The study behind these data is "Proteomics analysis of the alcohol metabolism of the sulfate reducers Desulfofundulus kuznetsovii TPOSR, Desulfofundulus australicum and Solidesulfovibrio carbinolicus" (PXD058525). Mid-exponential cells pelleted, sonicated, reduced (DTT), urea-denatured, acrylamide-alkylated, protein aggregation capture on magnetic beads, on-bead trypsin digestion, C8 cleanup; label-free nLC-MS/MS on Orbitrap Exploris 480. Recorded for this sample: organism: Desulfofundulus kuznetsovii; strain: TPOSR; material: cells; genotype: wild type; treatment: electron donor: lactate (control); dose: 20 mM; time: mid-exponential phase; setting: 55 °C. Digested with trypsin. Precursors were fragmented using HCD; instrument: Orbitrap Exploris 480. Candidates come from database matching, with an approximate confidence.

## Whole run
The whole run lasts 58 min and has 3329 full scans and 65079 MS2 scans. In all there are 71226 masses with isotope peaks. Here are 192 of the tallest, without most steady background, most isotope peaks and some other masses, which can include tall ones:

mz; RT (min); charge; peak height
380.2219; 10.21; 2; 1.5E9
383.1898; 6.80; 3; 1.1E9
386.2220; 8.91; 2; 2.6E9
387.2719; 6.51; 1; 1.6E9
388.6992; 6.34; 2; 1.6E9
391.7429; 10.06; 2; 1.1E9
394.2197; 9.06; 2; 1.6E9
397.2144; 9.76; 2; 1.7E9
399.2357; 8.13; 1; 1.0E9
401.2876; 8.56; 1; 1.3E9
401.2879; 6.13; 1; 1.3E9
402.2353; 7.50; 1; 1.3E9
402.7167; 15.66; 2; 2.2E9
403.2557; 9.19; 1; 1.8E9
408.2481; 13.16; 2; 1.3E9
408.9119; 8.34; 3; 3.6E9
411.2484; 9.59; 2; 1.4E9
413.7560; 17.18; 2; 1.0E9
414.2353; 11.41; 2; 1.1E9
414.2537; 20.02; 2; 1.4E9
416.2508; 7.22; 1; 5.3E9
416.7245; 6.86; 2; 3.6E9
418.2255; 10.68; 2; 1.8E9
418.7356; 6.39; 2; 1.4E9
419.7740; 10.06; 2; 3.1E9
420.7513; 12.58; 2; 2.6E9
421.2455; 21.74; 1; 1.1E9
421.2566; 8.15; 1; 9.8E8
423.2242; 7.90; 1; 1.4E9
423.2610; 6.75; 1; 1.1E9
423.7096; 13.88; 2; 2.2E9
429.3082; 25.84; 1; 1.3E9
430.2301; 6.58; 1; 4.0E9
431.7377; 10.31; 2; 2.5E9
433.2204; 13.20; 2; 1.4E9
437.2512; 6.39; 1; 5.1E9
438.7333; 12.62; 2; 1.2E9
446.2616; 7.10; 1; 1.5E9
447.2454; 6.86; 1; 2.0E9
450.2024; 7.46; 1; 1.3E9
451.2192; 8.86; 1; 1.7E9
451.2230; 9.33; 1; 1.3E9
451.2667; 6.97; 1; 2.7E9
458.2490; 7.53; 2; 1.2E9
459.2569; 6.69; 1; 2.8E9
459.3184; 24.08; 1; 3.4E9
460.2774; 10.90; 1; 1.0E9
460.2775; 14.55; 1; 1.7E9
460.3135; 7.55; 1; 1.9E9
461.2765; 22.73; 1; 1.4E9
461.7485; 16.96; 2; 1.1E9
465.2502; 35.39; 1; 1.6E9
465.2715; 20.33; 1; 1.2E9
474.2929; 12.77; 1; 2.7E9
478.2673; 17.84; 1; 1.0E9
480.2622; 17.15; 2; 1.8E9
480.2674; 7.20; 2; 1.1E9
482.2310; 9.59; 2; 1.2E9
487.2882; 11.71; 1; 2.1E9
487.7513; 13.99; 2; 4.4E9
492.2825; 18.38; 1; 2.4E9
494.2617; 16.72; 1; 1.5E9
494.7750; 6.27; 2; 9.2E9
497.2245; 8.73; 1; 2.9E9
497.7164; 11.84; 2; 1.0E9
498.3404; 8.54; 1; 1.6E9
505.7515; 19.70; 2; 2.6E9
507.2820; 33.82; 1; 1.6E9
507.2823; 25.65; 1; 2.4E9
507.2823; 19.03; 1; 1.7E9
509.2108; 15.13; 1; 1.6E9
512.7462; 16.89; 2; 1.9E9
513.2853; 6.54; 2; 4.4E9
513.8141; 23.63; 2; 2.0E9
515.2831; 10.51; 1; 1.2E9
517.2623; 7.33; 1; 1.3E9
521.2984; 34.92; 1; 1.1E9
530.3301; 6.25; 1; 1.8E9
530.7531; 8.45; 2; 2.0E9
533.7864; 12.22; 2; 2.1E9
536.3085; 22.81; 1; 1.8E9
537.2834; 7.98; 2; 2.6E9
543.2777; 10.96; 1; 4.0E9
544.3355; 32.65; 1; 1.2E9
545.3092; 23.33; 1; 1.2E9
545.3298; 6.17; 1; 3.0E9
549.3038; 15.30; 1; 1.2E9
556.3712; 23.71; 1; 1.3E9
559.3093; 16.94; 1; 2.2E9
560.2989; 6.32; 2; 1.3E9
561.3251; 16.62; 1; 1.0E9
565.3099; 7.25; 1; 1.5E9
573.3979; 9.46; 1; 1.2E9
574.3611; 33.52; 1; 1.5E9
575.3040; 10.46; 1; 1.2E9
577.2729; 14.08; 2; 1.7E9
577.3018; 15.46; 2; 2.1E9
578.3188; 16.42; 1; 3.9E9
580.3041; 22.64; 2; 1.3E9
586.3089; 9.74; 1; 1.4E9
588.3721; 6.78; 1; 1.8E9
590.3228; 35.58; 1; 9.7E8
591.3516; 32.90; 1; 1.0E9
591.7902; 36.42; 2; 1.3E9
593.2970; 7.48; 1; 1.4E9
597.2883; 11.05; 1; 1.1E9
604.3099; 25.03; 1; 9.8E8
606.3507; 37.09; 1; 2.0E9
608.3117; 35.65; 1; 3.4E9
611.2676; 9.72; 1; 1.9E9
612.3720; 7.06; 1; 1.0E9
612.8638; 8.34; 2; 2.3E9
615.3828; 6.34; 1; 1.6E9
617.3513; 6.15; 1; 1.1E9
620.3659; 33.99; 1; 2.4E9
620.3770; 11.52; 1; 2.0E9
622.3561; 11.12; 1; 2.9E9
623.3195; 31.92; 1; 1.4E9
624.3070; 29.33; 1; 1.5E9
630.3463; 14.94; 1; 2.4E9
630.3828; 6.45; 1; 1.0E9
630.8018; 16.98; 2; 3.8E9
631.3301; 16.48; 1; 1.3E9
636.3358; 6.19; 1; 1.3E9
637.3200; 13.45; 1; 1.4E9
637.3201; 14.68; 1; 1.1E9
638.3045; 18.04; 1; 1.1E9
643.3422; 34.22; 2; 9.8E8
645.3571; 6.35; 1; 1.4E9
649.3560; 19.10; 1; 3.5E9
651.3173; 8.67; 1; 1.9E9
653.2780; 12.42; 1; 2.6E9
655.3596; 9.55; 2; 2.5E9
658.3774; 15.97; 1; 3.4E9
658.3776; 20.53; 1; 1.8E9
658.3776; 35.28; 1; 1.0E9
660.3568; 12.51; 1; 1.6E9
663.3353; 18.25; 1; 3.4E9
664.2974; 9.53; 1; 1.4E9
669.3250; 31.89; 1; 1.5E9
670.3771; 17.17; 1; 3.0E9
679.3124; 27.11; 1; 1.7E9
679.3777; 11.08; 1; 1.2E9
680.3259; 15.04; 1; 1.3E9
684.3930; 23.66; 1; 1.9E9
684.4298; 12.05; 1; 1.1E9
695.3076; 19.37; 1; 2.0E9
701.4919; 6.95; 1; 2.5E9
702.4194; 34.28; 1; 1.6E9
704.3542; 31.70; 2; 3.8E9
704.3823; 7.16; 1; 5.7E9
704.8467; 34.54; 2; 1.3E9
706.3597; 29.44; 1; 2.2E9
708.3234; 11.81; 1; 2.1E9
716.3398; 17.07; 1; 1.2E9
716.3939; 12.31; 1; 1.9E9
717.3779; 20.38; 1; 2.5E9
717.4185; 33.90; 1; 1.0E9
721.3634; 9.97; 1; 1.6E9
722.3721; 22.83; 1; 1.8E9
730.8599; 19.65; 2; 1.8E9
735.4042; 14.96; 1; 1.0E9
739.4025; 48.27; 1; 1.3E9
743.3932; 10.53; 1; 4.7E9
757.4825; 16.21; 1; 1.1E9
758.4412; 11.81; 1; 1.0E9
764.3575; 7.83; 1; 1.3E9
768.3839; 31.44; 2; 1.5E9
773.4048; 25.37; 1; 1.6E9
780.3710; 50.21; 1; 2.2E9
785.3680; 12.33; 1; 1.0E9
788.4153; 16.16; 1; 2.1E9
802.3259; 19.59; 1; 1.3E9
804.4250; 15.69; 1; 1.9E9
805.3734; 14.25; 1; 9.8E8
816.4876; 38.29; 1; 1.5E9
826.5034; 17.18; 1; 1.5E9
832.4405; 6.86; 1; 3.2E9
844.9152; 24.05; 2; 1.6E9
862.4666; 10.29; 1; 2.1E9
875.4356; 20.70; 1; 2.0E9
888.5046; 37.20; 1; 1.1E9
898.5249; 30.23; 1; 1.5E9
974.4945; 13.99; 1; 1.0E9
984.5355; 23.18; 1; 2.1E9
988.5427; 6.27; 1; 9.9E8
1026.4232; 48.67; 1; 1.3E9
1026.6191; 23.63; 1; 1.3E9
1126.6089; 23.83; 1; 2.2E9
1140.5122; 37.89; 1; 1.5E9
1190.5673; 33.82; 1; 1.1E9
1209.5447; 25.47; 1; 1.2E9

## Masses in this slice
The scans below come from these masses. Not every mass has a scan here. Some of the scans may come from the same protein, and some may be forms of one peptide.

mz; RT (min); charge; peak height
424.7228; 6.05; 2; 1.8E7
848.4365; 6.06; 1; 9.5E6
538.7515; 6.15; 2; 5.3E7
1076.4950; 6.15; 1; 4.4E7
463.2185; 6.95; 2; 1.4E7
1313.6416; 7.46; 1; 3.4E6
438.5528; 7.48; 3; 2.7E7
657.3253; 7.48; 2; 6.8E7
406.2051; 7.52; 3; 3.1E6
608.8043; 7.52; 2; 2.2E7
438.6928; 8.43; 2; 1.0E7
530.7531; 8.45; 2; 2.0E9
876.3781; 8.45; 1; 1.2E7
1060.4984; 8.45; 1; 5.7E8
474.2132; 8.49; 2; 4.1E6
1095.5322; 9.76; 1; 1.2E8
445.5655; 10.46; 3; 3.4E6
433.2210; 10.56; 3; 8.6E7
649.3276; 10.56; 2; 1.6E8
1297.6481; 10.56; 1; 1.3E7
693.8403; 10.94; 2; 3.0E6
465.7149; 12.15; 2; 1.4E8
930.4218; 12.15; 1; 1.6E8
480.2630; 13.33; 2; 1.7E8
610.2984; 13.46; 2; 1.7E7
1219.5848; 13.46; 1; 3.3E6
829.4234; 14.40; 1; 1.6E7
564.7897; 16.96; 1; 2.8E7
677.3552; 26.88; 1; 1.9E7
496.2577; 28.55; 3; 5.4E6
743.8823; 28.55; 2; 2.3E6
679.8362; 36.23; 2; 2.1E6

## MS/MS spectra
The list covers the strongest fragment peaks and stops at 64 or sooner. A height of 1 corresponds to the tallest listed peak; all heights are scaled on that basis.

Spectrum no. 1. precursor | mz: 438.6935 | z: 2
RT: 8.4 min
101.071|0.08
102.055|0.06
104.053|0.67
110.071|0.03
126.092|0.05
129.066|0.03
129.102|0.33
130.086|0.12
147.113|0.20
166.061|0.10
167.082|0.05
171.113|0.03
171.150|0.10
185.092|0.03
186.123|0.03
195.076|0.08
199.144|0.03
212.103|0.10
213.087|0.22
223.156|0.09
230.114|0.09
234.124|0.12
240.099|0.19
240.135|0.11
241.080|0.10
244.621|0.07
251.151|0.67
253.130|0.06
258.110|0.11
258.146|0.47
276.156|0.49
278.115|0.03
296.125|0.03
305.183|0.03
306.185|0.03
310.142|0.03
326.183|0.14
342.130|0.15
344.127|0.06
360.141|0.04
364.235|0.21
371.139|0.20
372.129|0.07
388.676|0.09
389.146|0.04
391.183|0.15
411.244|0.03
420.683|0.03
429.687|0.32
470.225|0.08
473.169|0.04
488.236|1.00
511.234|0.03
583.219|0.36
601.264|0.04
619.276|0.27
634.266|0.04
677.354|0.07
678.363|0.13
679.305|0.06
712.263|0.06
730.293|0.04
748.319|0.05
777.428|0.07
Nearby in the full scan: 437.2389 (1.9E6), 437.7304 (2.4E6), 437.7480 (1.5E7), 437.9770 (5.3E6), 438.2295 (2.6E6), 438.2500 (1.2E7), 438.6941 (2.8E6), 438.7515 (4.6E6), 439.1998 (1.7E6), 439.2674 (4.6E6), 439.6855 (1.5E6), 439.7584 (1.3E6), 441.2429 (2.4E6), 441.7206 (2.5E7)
Best candidate: QEMPDEK
Conf.: 99%
Fragment ions: 147.113: y1+ +K | 276.156: y2+ +E | 391.183: y3+ +D | 488.236: y4+ +P | 244.621: y4++ | 619.276: y5+ +M | 310.142: y5++ | 748.319: y6+ +E | 258.110: b2+ +QE | 389.146: b3+ +M | 129.102: y1-H2O+ | 130.086: y1-NH3+ | 258.146: y2-H2O+ | 470.225: y4-H2O+ | 601.264: y5-H2O+ | 240.099: b2-H2O+ | 241.080: b2-NH3+ | 371.139: b3-H2O+ | 583.219: b5-H2O+ | 712.263: b6-H2O+ | 101.071: a1+ | 230.114: a2+ | 429.687: prec-H2O++ | 185.092: internal PD-CO | 213.087: internal PD | 342.130: internal PDE | 344.127: internal MPD | 473.169: internal EMPD | 102.055: Imm-E | 104.053: Imm-M

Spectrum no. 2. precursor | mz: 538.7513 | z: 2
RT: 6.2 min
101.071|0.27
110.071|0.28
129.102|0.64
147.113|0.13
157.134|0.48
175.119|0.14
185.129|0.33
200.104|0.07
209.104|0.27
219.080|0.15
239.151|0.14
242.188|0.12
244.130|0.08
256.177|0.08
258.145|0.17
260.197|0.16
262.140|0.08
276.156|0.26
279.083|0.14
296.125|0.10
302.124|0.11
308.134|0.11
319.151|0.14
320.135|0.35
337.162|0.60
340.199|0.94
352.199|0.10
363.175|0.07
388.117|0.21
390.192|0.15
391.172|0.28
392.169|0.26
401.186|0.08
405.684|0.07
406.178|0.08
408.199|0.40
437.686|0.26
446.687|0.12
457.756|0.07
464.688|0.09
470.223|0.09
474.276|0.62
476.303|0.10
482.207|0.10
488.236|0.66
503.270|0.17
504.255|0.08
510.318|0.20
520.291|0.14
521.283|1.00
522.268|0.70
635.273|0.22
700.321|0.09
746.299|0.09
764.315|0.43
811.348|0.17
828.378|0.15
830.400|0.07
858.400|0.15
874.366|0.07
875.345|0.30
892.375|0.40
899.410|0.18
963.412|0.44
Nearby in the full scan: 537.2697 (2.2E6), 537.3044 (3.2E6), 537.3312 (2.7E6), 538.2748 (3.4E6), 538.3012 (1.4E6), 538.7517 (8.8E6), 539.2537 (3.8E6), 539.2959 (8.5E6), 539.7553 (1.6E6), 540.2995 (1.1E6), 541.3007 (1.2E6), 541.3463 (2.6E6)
Compared with scan 1, this peptide measures about 200.12 Da heavier. Shared peaks include that scan's y1+, y2+ and y4+.
Best candidate: LAQEM[+15.9949]PDEK
Conf.: 99%
Fragment ions: 147.113: y1+ +K | 276.156: y2+ +E | 488.236: y4+ +PD | 635.273: y5+ +M[+15.9949] | 764.315: y6+ +E | 892.375: y7+ +Q | 446.687: y7++ | 963.412: y8+ +A | 482.207: y8++ | 185.129: b2+ +LA | 129.102: y1-H2O+ | 258.145: y2-H2O+ | 470.223: y4-H2O+ | 700.321: y6-CH4SO+ | 746.299: y6-H2O+ | 828.378: y7-CH4SO+ | 874.366: y7-H2O+ | 875.345: y7-NH3+ | 437.686: y7-H2O++ | 899.410: y8-CH4SO+ | 157.134: a2+ | 101.071: Imm-Q

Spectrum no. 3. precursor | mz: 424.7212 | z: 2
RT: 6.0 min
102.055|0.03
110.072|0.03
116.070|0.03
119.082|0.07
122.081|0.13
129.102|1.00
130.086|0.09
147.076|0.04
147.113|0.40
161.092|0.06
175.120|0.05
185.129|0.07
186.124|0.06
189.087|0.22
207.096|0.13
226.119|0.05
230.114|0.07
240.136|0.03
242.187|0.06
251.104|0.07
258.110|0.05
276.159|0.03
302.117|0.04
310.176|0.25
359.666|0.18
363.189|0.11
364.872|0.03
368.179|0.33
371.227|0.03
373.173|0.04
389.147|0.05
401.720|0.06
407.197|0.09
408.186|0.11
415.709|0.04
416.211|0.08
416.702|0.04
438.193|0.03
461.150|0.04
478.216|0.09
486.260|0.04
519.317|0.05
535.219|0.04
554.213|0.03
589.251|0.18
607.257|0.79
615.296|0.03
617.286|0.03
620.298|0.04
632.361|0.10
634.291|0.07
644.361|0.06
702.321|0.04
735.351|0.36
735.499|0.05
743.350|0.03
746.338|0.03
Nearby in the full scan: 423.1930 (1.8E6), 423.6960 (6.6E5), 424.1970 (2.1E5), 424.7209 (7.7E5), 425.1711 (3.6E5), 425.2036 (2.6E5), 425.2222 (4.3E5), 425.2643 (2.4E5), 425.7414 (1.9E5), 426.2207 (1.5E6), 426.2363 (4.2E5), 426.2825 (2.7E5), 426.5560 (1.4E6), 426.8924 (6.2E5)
Best candidate: LKEDSEK
Conf.: 99%
Fragment ions: 147.113: y1+ +K | 276.159: y2+ +E | 363.189: y3+ +S | 478.216: y4+ +D | 607.257: y5+ +E | 735.351: y6+ +K | 368.179: y6++ | 242.187: b2+ +LK | 371.227: b3+ +E | 486.260: b4+ +D | 702.321: b6+ +SE | 129.102: y1-H2O+ | 130.086: y1-NH3+ | 589.251: y5-H2O+ | 359.666: y6-NH3++ | 415.709: prec-H2O++ | 416.211: prec-NH3++ | 373.173: internal KED | 461.150: internal EDSE | 102.055: Imm-E

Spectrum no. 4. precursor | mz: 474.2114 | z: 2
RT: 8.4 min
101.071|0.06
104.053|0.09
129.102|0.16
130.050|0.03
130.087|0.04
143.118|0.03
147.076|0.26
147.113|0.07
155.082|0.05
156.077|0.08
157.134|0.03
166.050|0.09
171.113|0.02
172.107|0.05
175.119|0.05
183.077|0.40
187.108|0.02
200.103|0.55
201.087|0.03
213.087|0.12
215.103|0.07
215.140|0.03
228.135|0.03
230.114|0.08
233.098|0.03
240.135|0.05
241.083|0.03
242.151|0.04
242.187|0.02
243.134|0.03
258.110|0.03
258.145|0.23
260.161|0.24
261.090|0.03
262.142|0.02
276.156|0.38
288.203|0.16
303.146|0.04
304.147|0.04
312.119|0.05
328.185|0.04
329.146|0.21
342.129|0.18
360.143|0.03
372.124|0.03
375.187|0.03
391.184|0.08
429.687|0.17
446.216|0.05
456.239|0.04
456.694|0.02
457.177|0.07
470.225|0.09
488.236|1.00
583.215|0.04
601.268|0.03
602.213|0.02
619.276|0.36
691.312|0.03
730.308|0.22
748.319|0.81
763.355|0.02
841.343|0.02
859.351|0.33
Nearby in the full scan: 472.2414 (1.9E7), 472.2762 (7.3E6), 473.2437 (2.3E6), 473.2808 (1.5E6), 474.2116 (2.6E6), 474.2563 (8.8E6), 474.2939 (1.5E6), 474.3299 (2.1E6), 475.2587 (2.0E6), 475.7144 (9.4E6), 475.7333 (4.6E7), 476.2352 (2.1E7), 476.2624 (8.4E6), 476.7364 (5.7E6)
Relative to scan 1, the neutral mass is about 71.04 Da heavier. Shared peaks include scan 1's y1+, y2+, y3+, y4+, y5+ and y6+. Moved by the same mass: that scan's b2+ to 329.146 (b3+ here).
Best candidate: AQEMPDEK
Conf.: 99%
Fragment ions: 147.113: y1+ +K | 276.156: y2+ +E | 391.184: y3+ +D | 488.236: y4+ +P | 619.276: y5+ +M | 748.319: y6+ +E | 200.103: b2+ +AQ | 329.146: b3+ +E | 129.102: y1-H2O+ | 130.087: y1-NH3+ | 258.145: y2-H2O+ | 470.225: y4-H2O+ | 601.268: y5-H2O+ | 730.308: y6-H2O+ | 859.351: y7-NH3+ | 429.687: y7-H2O++ | 183.077: b2-NH3+ | 312.119: b3-NH3+ | 172.107: a2+ | 213.087: internal PD | 230.114: internal QE-CO | 233.098: internal EM-CO | 258.110: internal QE | 261.090: internal EM | 342.129: internal PDE | 101.071: Imm-Q | 104.053: Imm-M

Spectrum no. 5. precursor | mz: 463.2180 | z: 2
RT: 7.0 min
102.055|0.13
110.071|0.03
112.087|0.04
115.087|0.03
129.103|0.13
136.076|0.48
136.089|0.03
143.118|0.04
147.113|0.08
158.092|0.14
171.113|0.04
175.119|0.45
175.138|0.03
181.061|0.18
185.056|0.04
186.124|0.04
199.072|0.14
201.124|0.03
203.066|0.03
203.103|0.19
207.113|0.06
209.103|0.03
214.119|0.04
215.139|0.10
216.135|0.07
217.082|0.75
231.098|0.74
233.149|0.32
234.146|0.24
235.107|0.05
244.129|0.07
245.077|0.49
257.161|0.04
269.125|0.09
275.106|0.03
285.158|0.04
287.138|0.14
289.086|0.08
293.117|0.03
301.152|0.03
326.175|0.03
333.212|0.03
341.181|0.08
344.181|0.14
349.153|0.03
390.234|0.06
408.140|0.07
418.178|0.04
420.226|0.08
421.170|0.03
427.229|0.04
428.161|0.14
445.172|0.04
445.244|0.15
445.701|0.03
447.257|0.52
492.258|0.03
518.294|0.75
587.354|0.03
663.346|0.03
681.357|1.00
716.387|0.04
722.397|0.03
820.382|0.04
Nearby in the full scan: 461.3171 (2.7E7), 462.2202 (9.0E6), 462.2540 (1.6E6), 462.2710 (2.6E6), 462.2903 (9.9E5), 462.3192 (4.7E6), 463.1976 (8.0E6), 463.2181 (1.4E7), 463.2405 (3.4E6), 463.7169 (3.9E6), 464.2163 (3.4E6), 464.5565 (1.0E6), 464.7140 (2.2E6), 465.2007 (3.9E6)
Best candidate: DEYAGGVSK
Conf.: 99%
Fragment ions: 147.113: y1+ +K | 234.146: y2+ +S | 333.212: y3+ +V | 390.234: y4+ +G | 447.257: y5+ +G | 518.294: y6+ +A | 681.357: y7+ +Y | 341.181: y7++ | 245.077: b2+ +DE | 408.140: b3+ +Y | 129.103: y1-H2O+ | 216.135: y2-H2O+ | 663.346: y7-H2O+ | 217.082: a2+ | 207.113: internal YA-CO | 214.119: internal GGV | 235.107: internal YA | 244.129: internal GVS | 285.158: internal AGGV | 301.152: internal GGVS | 349.153: internal YAGG | 421.170: internal EYAG | 102.055: Imm-E | 136.076: Imm-Y

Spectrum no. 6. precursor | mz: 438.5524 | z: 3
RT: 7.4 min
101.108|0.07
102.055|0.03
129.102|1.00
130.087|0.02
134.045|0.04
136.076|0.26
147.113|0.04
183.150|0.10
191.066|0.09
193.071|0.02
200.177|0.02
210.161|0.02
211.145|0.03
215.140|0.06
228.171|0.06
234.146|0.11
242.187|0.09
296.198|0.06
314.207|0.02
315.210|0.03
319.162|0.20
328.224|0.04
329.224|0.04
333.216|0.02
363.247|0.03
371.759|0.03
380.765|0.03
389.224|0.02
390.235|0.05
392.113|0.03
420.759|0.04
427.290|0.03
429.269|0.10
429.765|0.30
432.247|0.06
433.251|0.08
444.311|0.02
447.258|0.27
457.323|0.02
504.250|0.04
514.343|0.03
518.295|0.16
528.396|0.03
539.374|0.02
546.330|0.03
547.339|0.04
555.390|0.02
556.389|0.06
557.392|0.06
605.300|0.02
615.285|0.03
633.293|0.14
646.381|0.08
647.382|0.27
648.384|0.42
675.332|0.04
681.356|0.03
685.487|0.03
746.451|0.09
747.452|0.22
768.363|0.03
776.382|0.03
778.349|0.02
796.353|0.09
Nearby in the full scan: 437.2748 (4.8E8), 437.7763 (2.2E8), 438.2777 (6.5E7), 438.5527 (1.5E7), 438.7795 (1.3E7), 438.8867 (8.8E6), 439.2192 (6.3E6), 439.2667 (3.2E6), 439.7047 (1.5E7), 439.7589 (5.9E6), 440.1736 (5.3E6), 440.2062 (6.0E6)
Against scan 5, this peptide measures about 388.21 Da heavier. The peaks in common include scan 5's y1+, y2+, y3+, y4+, y5+, y6+ and y7+. Shifted by that mass: that scan's b2+ to 633.293 (b5+ here), b3+ to 796.353 (b6+ here).
Best candidate: KIM[+15.9949]DEYAGGVSK
Conf.: 99%
Fragment ions: 147.113: y1+ +K | 234.146: y2+ +S | 333.216: y3+ +V | 390.235: y4+ +G | 447.258: y5+ +G | 518.295: y6+ +A | 681.356: y7+ +Y | 242.187: b2+ +KI | 389.224: b3+ +M[+15.9949] | 504.250: b4+ +D | 633.293: b5+ +E | 796.353: b6+ +Y | 129.102: y1-H2O+ | 130.087: y1-NH3+ | 615.285: b5-H2O+ | 778.349: b6-H2O+ | 101.108: a1+ | 605.300: a5+ | 768.363: a6+ | 392.113: internal M[+15.9949]DE | 102.055: Imm-E | 136.076: Imm-Y

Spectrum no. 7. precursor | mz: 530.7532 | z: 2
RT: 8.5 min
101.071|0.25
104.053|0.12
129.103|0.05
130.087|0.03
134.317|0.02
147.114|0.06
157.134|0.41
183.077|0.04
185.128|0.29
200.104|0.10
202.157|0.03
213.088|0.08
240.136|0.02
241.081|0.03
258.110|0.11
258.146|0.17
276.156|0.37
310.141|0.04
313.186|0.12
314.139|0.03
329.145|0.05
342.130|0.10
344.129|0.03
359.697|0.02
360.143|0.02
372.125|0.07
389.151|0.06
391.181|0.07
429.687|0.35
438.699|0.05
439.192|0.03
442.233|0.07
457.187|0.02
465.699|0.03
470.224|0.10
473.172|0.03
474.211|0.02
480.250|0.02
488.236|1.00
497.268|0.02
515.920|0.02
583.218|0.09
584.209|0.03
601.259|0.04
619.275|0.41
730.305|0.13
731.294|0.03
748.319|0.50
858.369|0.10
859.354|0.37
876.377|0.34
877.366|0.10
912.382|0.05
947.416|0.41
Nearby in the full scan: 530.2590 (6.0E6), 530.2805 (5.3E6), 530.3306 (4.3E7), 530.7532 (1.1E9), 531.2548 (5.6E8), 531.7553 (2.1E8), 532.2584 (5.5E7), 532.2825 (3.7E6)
Compared with scan 2, the neutral mass is about 16.00 Da lighter. Shared peaks include scan 2's b2+, y1+, y2+ and y4+. Shifted by that mass, divided by the ion's charge: that scan's y5+ to 619.275, y6+ to 748.319, y7+ to 876.377, y8+ to 947.416, y8++ to 474.211.
Best candidate: LAQEMPDEK
Conf.: 99%
Fragment ions: 147.114: y1+ +K | 276.156: y2+ +E | 391.181: y3+ +D | 488.236: y4+ +P | 619.275: y5+ +M | 310.141: y5++ | 748.319: y6+ +E | 876.377: y7+ +Q | 947.416: y8+ +A | 474.211: y8++ | 185.128: b2+ +LA | 313.186: b3+ +Q | 442.233: b4+ +E | 129.103: y1-H2O+ | 130.087: y1-NH3+ | 258.146: y2-H2O+ | 470.224: y4-H2O+ | 730.305: y6-H2O+ | 731.294: y6-NH3+ | 858.369: y7-H2O+ | 859.354: y7-NH3+ | 429.687: y7-H2O++ | 465.699: y8-NH3++ | 157.134: a2+ | 200.104: internal AQ | 213.088: internal PD | 258.110: internal QE | 329.145: internal AQE | 342.130: internal PDE | 344.129: internal MPD | 389.151: internal QEM | 473.172: internal EMPD | 101.071: Imm-Q | 104.053: Imm-M

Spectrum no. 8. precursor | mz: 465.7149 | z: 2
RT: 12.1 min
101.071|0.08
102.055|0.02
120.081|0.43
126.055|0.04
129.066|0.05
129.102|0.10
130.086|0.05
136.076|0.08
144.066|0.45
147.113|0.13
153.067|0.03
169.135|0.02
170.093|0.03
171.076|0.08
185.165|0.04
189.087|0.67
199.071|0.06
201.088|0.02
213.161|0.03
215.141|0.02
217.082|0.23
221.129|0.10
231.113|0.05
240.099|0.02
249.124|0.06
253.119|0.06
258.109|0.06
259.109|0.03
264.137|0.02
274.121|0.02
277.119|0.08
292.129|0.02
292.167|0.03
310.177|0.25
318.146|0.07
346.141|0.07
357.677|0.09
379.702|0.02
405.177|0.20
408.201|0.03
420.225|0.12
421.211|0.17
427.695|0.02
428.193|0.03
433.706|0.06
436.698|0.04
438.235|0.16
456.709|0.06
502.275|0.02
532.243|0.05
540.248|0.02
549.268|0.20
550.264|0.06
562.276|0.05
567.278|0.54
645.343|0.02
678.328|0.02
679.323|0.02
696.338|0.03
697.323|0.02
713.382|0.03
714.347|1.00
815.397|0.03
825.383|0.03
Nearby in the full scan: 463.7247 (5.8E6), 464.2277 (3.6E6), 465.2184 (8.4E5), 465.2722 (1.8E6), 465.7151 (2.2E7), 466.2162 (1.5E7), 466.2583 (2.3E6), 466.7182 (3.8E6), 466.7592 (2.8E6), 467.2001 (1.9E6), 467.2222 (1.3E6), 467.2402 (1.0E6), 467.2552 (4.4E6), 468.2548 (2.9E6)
Best candidate: DTFEQYK
Conf.: 99%
Fragment ions: 147.113: y1+ +K | 310.177: y2+ +Y | 438.235: y3+ +Q | 567.278: y4+ +E | 714.347: y5+ +F | 357.677: y5++ | 815.397: y6+ +T | 408.201: y6++ | 217.082: b2+ +DT | 129.102: y1-H2O+ | 130.086: y1-NH3+ | 292.167: y2-H2O+ | 420.225: y3-H2O+ | 421.211: y3-NH3+ | 549.268: y4-H2O+ | 696.338: y5-H2O+ | 697.323: y5-NH3+ | 199.071: b2-H2O+ | 346.141: b3-H2O+ | 189.087: a2+ | 456.709: prec-H2O++ | 221.129: internal TF-CO | 231.113: internal TF-H2O | 240.099: internal EQ-H2O | 249.124: internal TF | 258.109: internal EQ | 259.109: internal FE-H2O | 264.137: internal QY-CO | 277.119: internal FE | 292.129: internal QY | 405.177: internal FEQ | 101.071: Imm-Q | 102.055: Imm-E | 120.081: Imm-F | 136.076: Imm-Y

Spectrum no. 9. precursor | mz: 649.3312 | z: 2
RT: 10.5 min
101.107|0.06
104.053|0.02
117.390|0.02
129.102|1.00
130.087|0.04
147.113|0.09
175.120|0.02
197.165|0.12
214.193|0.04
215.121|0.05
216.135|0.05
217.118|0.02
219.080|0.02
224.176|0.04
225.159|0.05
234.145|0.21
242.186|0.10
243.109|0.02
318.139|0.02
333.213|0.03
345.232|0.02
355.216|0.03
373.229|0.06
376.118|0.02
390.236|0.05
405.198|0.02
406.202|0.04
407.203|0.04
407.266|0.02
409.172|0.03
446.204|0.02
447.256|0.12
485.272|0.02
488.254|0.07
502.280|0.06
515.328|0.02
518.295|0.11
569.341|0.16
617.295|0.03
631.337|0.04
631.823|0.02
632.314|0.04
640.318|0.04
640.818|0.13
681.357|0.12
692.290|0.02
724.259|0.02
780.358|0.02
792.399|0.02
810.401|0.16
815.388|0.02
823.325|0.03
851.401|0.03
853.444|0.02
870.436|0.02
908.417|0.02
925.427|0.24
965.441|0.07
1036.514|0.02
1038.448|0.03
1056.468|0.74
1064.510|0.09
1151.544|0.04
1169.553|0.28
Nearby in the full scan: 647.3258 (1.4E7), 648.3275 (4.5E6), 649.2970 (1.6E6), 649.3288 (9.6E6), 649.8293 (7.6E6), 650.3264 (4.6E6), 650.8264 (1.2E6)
Relative to scan 6, this peptide measures about 15.99 Da lighter. Recurring here: that scan's b2+, y1+, y2+, y3+, y4+, y5+, y6+ and y7+. Moved by the same mass: scan 6's b3+ to 373.229, b4+ to 488.254, b5+ to 617.295, b6+ to 780.358.
Best candidate: KIMDEYAGGVSK
Conf.: 99%
Fragment ions: 147.113: y1+ +K | 234.145: y2+ +S | 333.213: y3+ +V | 390.236: y4+ +G | 447.256: y5+ +G | 518.295: y6+ +A | 681.357: y7+ +Y | 810.401: y8+ +E | 925.427: y9+ +D | 1056.468: y10+ +M | 1169.553: y11+ +I | 242.186: b2+ +KI | 373.229: b3+ +M | 488.254: b4+ +D | 617.295: b5+ +E | 780.358: b6+ +Y | 851.401: b7+ +A | 908.417: b8+ +G | 965.441: b9+ +G | 1064.510: b10+ +V | 1151.544: b11+ +S | 129.102: y1-H2O+ | 130.087: y1-NH3+ | 216.135: y2-H2O+ | 217.118: y2-NH3+ | 1038.448: y10-H2O+ | 224.176: b2-H2O+ | 225.159: b2-NH3+ | 355.216: b3-H2O+ | 446.204: b8-NH3++ | 101.107: a1+ | 214.193: a2+ | 345.232: a3+ | 1036.514: a10+ | 640.318: prec-H2O++ | 640.818: prec-NH3++ | 376.118: internal MDE | 104.053: Imm-M

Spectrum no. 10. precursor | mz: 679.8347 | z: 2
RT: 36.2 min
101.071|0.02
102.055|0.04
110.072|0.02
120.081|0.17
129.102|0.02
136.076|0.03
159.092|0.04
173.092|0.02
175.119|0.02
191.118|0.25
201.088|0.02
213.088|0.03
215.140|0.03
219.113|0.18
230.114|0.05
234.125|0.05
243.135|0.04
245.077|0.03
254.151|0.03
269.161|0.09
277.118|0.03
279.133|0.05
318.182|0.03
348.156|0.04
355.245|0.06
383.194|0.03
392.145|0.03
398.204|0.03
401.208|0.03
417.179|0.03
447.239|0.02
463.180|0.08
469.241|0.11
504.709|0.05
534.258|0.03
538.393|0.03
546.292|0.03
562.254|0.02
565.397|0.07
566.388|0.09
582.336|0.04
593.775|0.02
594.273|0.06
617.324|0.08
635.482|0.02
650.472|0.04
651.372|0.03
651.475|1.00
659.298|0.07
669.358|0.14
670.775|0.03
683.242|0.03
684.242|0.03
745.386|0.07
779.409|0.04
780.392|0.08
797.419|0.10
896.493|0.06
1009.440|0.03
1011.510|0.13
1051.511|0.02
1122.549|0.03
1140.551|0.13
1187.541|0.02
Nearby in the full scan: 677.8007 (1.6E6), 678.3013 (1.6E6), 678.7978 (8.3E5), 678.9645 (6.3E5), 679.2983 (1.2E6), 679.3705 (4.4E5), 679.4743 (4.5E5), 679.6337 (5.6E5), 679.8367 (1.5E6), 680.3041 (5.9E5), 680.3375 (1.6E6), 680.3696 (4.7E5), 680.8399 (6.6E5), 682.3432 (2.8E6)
Best candidate: AFEDVQSIAEHL
Conf.: 99%
Fragment ions: 269.161: y2+ +HL | 398.204: y3+ +E | 469.241: y4+ +A | 669.358: y6+ +SI | 797.419: y7+ +Q | 896.493: y8+ +V | 1011.510: y9+ +D | 1140.551: y10+ +E | 219.113: b2+ +AF | 348.156: b3+ +E | 463.180: b4+ +D | 562.254: b5+ +V | 779.409: y7-H2O+ | 780.392: y7-NH3+ | 1122.549: y10-H2O+ | 191.118: a2+ | 534.258: a5+ | 392.145: internal FED | 101.071: Imm-Q | 102.055: Imm-E | 110.072: Imm-H | 120.081: Imm-F

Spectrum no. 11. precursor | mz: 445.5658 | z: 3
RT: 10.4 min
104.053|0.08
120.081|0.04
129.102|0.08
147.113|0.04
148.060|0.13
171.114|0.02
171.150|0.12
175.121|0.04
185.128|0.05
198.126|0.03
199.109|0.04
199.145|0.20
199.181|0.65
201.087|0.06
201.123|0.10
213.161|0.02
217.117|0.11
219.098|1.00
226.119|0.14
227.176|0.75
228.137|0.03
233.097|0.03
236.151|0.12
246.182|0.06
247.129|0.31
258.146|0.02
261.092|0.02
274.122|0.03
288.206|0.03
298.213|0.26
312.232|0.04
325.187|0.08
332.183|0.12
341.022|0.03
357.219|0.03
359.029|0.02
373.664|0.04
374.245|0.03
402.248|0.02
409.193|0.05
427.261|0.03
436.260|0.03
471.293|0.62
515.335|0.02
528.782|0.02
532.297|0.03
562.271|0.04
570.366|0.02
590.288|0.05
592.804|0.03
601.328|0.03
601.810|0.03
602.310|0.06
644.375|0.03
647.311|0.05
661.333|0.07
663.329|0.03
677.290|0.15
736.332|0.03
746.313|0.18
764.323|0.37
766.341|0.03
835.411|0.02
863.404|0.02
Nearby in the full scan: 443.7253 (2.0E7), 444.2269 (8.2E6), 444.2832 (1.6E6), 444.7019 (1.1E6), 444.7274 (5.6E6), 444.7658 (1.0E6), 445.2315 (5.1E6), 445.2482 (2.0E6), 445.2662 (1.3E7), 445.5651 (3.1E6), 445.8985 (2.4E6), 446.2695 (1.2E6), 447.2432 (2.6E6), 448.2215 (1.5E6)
Best candidate: FREEDSVPQVK with an M+1 precursor
Conf.: 99%
Fragment ions: 147.113: y1+ +K | 246.182: y2+ +V | 374.245: y3+ +Q | 471.293: y4+ +P | 236.151: y4++ | 570.366: y5+ +V | 217.117: b3++ +FRE | 562.271: b4+ +E | 677.290: b5+ +D | 764.323: b6+ +S | 863.404: b7+ +V | 129.102: y1-H2O+ | 357.219: y3-NH3+ | 746.313: b6-H2O+ | 373.664: b6-H2O++ | 736.332: a6+ | 325.187: internal VPQ | 120.081: Imm-F

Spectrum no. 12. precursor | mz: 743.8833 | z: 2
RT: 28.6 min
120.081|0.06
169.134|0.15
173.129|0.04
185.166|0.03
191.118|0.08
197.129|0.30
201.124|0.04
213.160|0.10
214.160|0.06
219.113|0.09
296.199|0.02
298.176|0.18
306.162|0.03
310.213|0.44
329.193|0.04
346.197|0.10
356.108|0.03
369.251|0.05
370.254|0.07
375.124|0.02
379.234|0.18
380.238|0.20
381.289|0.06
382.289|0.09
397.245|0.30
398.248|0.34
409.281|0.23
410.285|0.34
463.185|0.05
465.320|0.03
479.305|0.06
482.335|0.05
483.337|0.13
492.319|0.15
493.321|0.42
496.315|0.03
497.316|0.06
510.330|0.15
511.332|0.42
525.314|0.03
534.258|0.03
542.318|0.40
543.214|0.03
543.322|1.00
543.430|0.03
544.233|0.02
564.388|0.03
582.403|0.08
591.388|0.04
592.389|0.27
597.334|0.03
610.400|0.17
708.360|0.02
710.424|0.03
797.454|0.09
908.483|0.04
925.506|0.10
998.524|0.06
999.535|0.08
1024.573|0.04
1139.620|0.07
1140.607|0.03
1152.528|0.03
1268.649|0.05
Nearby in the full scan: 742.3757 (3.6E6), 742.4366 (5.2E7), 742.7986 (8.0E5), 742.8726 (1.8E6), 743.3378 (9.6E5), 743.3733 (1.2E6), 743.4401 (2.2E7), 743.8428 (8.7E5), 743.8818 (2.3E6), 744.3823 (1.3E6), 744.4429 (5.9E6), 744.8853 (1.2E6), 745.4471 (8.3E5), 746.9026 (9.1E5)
Relative to scan 10, this peptide measures about 128.10 Da heavier. The peaks in common include that scan's b2+ and b4+. Moved by the same mass: that scan's y4+ to 597.334 (y5+ here), y6+ to 797.454 (y7+ here), y7+ to 925.506 (y8+ here), y8+ to 1024.573 (y9+ here), y9+ to 1139.620 (y10+ here).
Best candidate: AFEDVQSIAEHLK
Conf.: 90%
Fragment ions: 597.334: y5+ | 710.424: y6+ +I | 797.454: y7+ +S | 925.506: y8+ +Q | 1024.573: y9+ +V | 1139.620: y10+ +D | 1268.649: y11+ +E | 708.360: y12++ +F | 219.113: b2+ +AF | 463.185: b4+ +ED | 908.483: y8-NH3+ | 544.233: b5-H2O+ | 191.118: a2+ | 120.081: Imm-F

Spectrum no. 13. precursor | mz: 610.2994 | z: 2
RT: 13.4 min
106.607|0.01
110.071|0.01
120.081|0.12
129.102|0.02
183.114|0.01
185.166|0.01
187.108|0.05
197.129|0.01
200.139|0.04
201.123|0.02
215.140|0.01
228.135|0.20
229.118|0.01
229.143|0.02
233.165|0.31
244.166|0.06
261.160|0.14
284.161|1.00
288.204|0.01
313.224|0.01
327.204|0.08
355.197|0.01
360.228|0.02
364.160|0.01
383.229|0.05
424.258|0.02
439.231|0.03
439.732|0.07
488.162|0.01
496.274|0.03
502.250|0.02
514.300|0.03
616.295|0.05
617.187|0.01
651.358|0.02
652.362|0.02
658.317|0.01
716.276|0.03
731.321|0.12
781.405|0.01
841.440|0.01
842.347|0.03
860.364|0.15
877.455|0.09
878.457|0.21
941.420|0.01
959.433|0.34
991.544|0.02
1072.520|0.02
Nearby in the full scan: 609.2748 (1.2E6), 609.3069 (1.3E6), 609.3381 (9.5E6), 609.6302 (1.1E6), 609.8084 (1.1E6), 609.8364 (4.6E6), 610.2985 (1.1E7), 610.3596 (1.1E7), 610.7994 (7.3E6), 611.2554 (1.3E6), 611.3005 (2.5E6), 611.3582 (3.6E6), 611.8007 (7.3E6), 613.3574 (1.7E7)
Best candidate: FIVEN[+0.9840]NEEPK
Conf.: 95%
Fragment ions: 244.166: y2+ +PK | 502.250: y4+ +EE | 616.295: y5+ +N | 731.321: y6+ +N[+0.9840] | 860.364: y7+ +E | 959.433: y8+ +V | 1072.520: y9+ +I | 261.160: b2+ +FI | 360.228: b3+ +V | 129.102: y1-H2O+ | 355.197: y3-H2O+ | 842.347: y7-H2O+ | 941.420: y8-H2O+ | 233.165: a2+ | 488.162: internal EN[+0.9840]NE | 120.081: Imm-F

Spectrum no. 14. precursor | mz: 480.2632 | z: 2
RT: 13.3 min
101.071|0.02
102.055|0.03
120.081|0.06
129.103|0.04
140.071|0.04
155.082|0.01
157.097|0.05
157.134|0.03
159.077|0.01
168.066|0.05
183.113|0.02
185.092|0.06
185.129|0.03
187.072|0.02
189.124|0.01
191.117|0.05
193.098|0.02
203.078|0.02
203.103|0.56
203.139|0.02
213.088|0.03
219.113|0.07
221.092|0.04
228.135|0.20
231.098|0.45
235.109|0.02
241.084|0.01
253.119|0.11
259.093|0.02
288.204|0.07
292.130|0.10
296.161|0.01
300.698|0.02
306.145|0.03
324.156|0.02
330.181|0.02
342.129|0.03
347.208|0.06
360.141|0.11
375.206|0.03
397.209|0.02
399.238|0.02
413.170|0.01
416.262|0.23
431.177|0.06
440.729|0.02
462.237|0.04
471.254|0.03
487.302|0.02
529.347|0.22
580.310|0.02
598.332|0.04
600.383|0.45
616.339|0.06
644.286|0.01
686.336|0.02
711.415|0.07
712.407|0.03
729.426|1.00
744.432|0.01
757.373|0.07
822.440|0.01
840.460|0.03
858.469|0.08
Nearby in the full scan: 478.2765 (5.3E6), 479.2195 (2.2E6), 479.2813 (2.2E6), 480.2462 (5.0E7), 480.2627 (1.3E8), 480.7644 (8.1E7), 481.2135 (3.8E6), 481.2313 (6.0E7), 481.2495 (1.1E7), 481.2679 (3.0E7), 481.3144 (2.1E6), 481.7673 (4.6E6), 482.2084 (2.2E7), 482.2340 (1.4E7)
Best candidate: TEEAIQRL
Conf.: 99%
Fragment ions: 288.204: y2+ +RL | 416.262: y3+ +Q | 529.347: y4+ +I | 600.383: y5+ +A | 300.698: y5++ | 729.426: y6+ +E | 858.469: y7+ +E | 231.098: b2+ +TE | 360.141: b3+ +E | 431.177: b4+ +A | 399.238: y3-NH3+ | 711.415: y6-H2O+ | 712.407: y6-NH3+ | 840.460: y7-H2O+ | 213.088: b2-H2O+ | 342.129: b3-H2O+ | 413.170: b4-H2O+ | 203.103: a2+ | 471.254: prec-H2O++ | 157.134: internal AI-CO | 185.129: internal AI | 241.084: internal EE-H2O | 259.093: internal EE | 101.071: Imm-Q | 102.055: Imm-E

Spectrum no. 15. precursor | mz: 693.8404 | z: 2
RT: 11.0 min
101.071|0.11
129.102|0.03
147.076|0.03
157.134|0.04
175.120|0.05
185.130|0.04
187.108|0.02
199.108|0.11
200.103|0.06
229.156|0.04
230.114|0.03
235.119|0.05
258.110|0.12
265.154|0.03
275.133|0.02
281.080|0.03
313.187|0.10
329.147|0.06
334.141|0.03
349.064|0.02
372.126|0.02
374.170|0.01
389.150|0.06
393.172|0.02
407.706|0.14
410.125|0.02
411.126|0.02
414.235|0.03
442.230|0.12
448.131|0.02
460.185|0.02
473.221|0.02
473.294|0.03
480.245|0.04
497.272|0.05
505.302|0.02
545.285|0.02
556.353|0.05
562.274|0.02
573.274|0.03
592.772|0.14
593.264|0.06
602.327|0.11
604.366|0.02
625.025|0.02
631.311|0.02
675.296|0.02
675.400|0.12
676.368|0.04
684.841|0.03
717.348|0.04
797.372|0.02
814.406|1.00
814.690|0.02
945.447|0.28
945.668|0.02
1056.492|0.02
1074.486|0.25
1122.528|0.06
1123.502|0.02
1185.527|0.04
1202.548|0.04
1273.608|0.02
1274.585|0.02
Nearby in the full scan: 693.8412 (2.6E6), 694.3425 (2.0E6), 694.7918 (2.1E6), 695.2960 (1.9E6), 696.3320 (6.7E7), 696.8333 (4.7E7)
Compared with scan 7, the neutral mass is about 326.17 Da heavier. The peaks in common include scan 7's b2+, b3+ and b4+. Shifted by that mass, divided by the ion's charge: that scan's y2+ to 602.327 (y4+ here), y3+ to 717.348 (y5+ here), y4+ to 814.406 (y6+ here), y5+ to 945.447 (y7+ here), y5++ to 473.221 (y7++ here).
Best candidate: LAQEMPDEK[+42.0106]QR
Conf.: 99%
Fragment ions: 175.120: y1+ +R | 602.327: y4+ +EK[+42.0106]Q | 717.348: y5+ +D | 814.406: y6+ +P | 407.706: y6++ | 945.447: y7+ +M | 473.221: y7++ | 1074.486: y8+ +E | 1202.548: y9+ +Q | 185.130: b2+ +LA | 313.187: b3+ +Q | 442.230: b4+ +E | 573.274: b5+ +M | 797.372: y6-NH3+ | 1056.492: y8-H2O+ | 1185.527: y9-NH3+ | 592.772: y9-H2O++ | 593.264: y9-NH3++ | 157.134: a2+ | 414.235: a4+ | 684.841: prec-H2O++ | 200.103: internal AQ | 230.114: internal QE-CO | 258.110: internal QE | 329.147: internal AQE | 389.150: internal QEM | 460.185: internal AQEM | 101.071: Imm-Q

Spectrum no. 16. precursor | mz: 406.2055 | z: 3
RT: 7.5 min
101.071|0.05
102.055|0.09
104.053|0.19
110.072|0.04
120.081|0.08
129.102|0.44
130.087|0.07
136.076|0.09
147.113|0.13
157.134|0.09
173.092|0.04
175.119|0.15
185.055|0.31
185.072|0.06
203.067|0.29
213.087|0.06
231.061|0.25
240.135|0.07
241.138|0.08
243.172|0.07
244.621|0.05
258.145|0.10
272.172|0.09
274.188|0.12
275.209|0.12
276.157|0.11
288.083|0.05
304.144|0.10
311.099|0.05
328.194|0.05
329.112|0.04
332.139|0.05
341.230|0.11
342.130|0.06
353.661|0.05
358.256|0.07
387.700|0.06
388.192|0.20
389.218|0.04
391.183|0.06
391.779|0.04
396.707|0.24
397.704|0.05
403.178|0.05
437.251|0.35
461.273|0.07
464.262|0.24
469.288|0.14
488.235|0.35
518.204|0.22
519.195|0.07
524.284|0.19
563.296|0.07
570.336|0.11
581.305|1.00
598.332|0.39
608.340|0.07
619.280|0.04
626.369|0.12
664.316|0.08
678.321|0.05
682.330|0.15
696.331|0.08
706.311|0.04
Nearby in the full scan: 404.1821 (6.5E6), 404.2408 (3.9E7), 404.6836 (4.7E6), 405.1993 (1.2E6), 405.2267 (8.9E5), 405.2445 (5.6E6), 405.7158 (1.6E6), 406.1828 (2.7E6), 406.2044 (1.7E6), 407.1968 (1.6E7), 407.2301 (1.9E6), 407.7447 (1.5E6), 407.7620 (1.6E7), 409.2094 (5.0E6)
Against scan 7, this peptide measures about 156.10 Da heavier. Shared peaks include that scan's y1+, y2+, y3+, y4+ and y5+. Shifted by that mass: scan 7's b2+ to 341.230 (b3+ here), b3+ to 469.288 (b4+ here), b4+ to 598.332 (b5+ here).
Best candidate: RLAQEMPDEK
Conf.: 99%
Fragment ions: 147.113: y1+ +K | 276.157: y2+ +E | 391.183: y3+ +D | 488.235: y4+ +P | 244.621: y4++ | 619.280: y5+ +M | 341.230: b3+ +RLA | 469.288: b4+ +Q | 598.332: b5+ +E | 129.102: y1-H2O+ | 130.087: y1-NH3+ | 258.145: y2-H2O+ | 581.305: b5-NH3+ | 570.336: a5+ | 342.130: internal PDE | 101.071: Imm-Q | 102.055: Imm-E | 104.053: Imm-M

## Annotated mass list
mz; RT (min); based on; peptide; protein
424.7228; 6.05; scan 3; LKEDSEK; Adenylylsulfate reductase subunit A (A0A1M5D0T3)
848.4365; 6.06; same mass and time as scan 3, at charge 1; LKEDSEK; Adenylylsulfate reductase subunit A (A0A1M5D0T3)
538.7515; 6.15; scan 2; LAQEM[+15.9949]PDEK; Adenylylsulfate reductase subunit A (A0A1M5D0T3)
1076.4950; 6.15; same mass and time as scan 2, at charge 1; LAQEM[+15.9949]PDEK; Adenylylsulfate reductase subunit A (A0A1M5D0T3)
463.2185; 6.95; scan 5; DEYAGGVSK; Adenylylsulfate reductase subunit A (A0A1M5D0T3)
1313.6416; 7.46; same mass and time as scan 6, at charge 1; KIM[+15.9949]DEYAGGVSK; Adenylylsulfate reductase subunit A (A0A1M5D0T3)
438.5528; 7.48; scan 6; KIM[+15.9949]DEYAGGVSK; Adenylylsulfate reductase subunit A (A0A1M5D0T3)
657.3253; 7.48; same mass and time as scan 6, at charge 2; KIM[+15.9949]DEYAGGVSK; Adenylylsulfate reductase subunit A (A0A1M5D0T3)
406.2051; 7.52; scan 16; RLAQEMPDEK; Adenylylsulfate reductase subunit A (A0A1M5D0T3)
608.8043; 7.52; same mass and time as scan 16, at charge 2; RLAQEMPDEK; Adenylylsulfate reductase subunit A (A0A1M5D0T3)
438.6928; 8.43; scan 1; QEMPDEK; Adenylylsulfate reductase subunit A (A0A1M5D0T3)
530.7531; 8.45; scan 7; LAQEMPDEK; Adenylylsulfate reductase subunit A (A0A1M5D0T3)
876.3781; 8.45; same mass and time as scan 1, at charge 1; QEMPDEK; Adenylylsulfate reductase subunit A (A0A1M5D0T3)
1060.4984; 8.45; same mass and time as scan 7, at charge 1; LAQEMPDEK; Adenylylsulfate reductase subunit A (A0A1M5D0T3)
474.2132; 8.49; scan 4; AQEMPDEK; Adenylylsulfate reductase subunit A (A0A1M5D0T3)
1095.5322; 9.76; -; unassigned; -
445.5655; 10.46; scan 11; FREEDSVPQVK with an M+1 precursor; sepF
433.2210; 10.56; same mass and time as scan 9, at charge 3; KIMDEYAGGVSK; Adenylylsulfate reductase subunit A (A0A1M5D0T3)
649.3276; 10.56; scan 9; KIMDEYAGGVSK; Adenylylsulfate reductase subunit A (A0A1M5D0T3)
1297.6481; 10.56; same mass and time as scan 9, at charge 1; KIMDEYAGGVSK; Adenylylsulfate reductase subunit A (A0A1M5D0T3)
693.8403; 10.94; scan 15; LAQEMPDEK[+42.0106]QR; Adenylylsulfate reductase subunit A (A0A1M5D0T3)
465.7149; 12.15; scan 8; DTFEQYK; Adenylylsulfate reductase subunit A (A0A1M5D0T3)
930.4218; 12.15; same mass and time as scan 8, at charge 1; DTFEQYK; Adenylylsulfate reductase subunit A (A0A1M5D0T3)
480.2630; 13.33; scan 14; TEEAIQRL; Adenylylsulfate reductase subunit A (A0A1M5D0T3)
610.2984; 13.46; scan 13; FIVEN[+0.9840]NEEPK; Adenylylsulfate reductase subunit A (A0A1M5D0T3)
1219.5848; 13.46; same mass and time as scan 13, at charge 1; FIVEN[+0.9840]NEEPK; Adenylylsulfate reductase subunit A (A0A1M5D0T3)
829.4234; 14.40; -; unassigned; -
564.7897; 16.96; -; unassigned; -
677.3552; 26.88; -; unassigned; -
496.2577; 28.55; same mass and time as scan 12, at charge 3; AFEDVQSIAEHLK; sepF
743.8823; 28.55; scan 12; AFEDVQSIAEHLK; sepF
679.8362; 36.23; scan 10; AFEDVQSIAEHL; sepF

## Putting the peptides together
- Scans 1, 2, 3, 4, 5, 6, 7, 8, 9, 13, 14, 15 and 16: 11 peptides of Adenylylsulfate reductase subunit A (SAMN02745218_02689, A0A1M5D0T3, Desulfofundulus australicus). These scans cover residues 321-338, 453-462, 480-486, 510-521 and 540-546 of its 627 residues.
- Scans 10, 11 and 12: 3 peptides of Cell division protein SepF (sepF, A0A1M6CFT1, Desulfofundulus thermosubterraneus). These scans cover residues 28-38 and 61-73 of its 143 residues.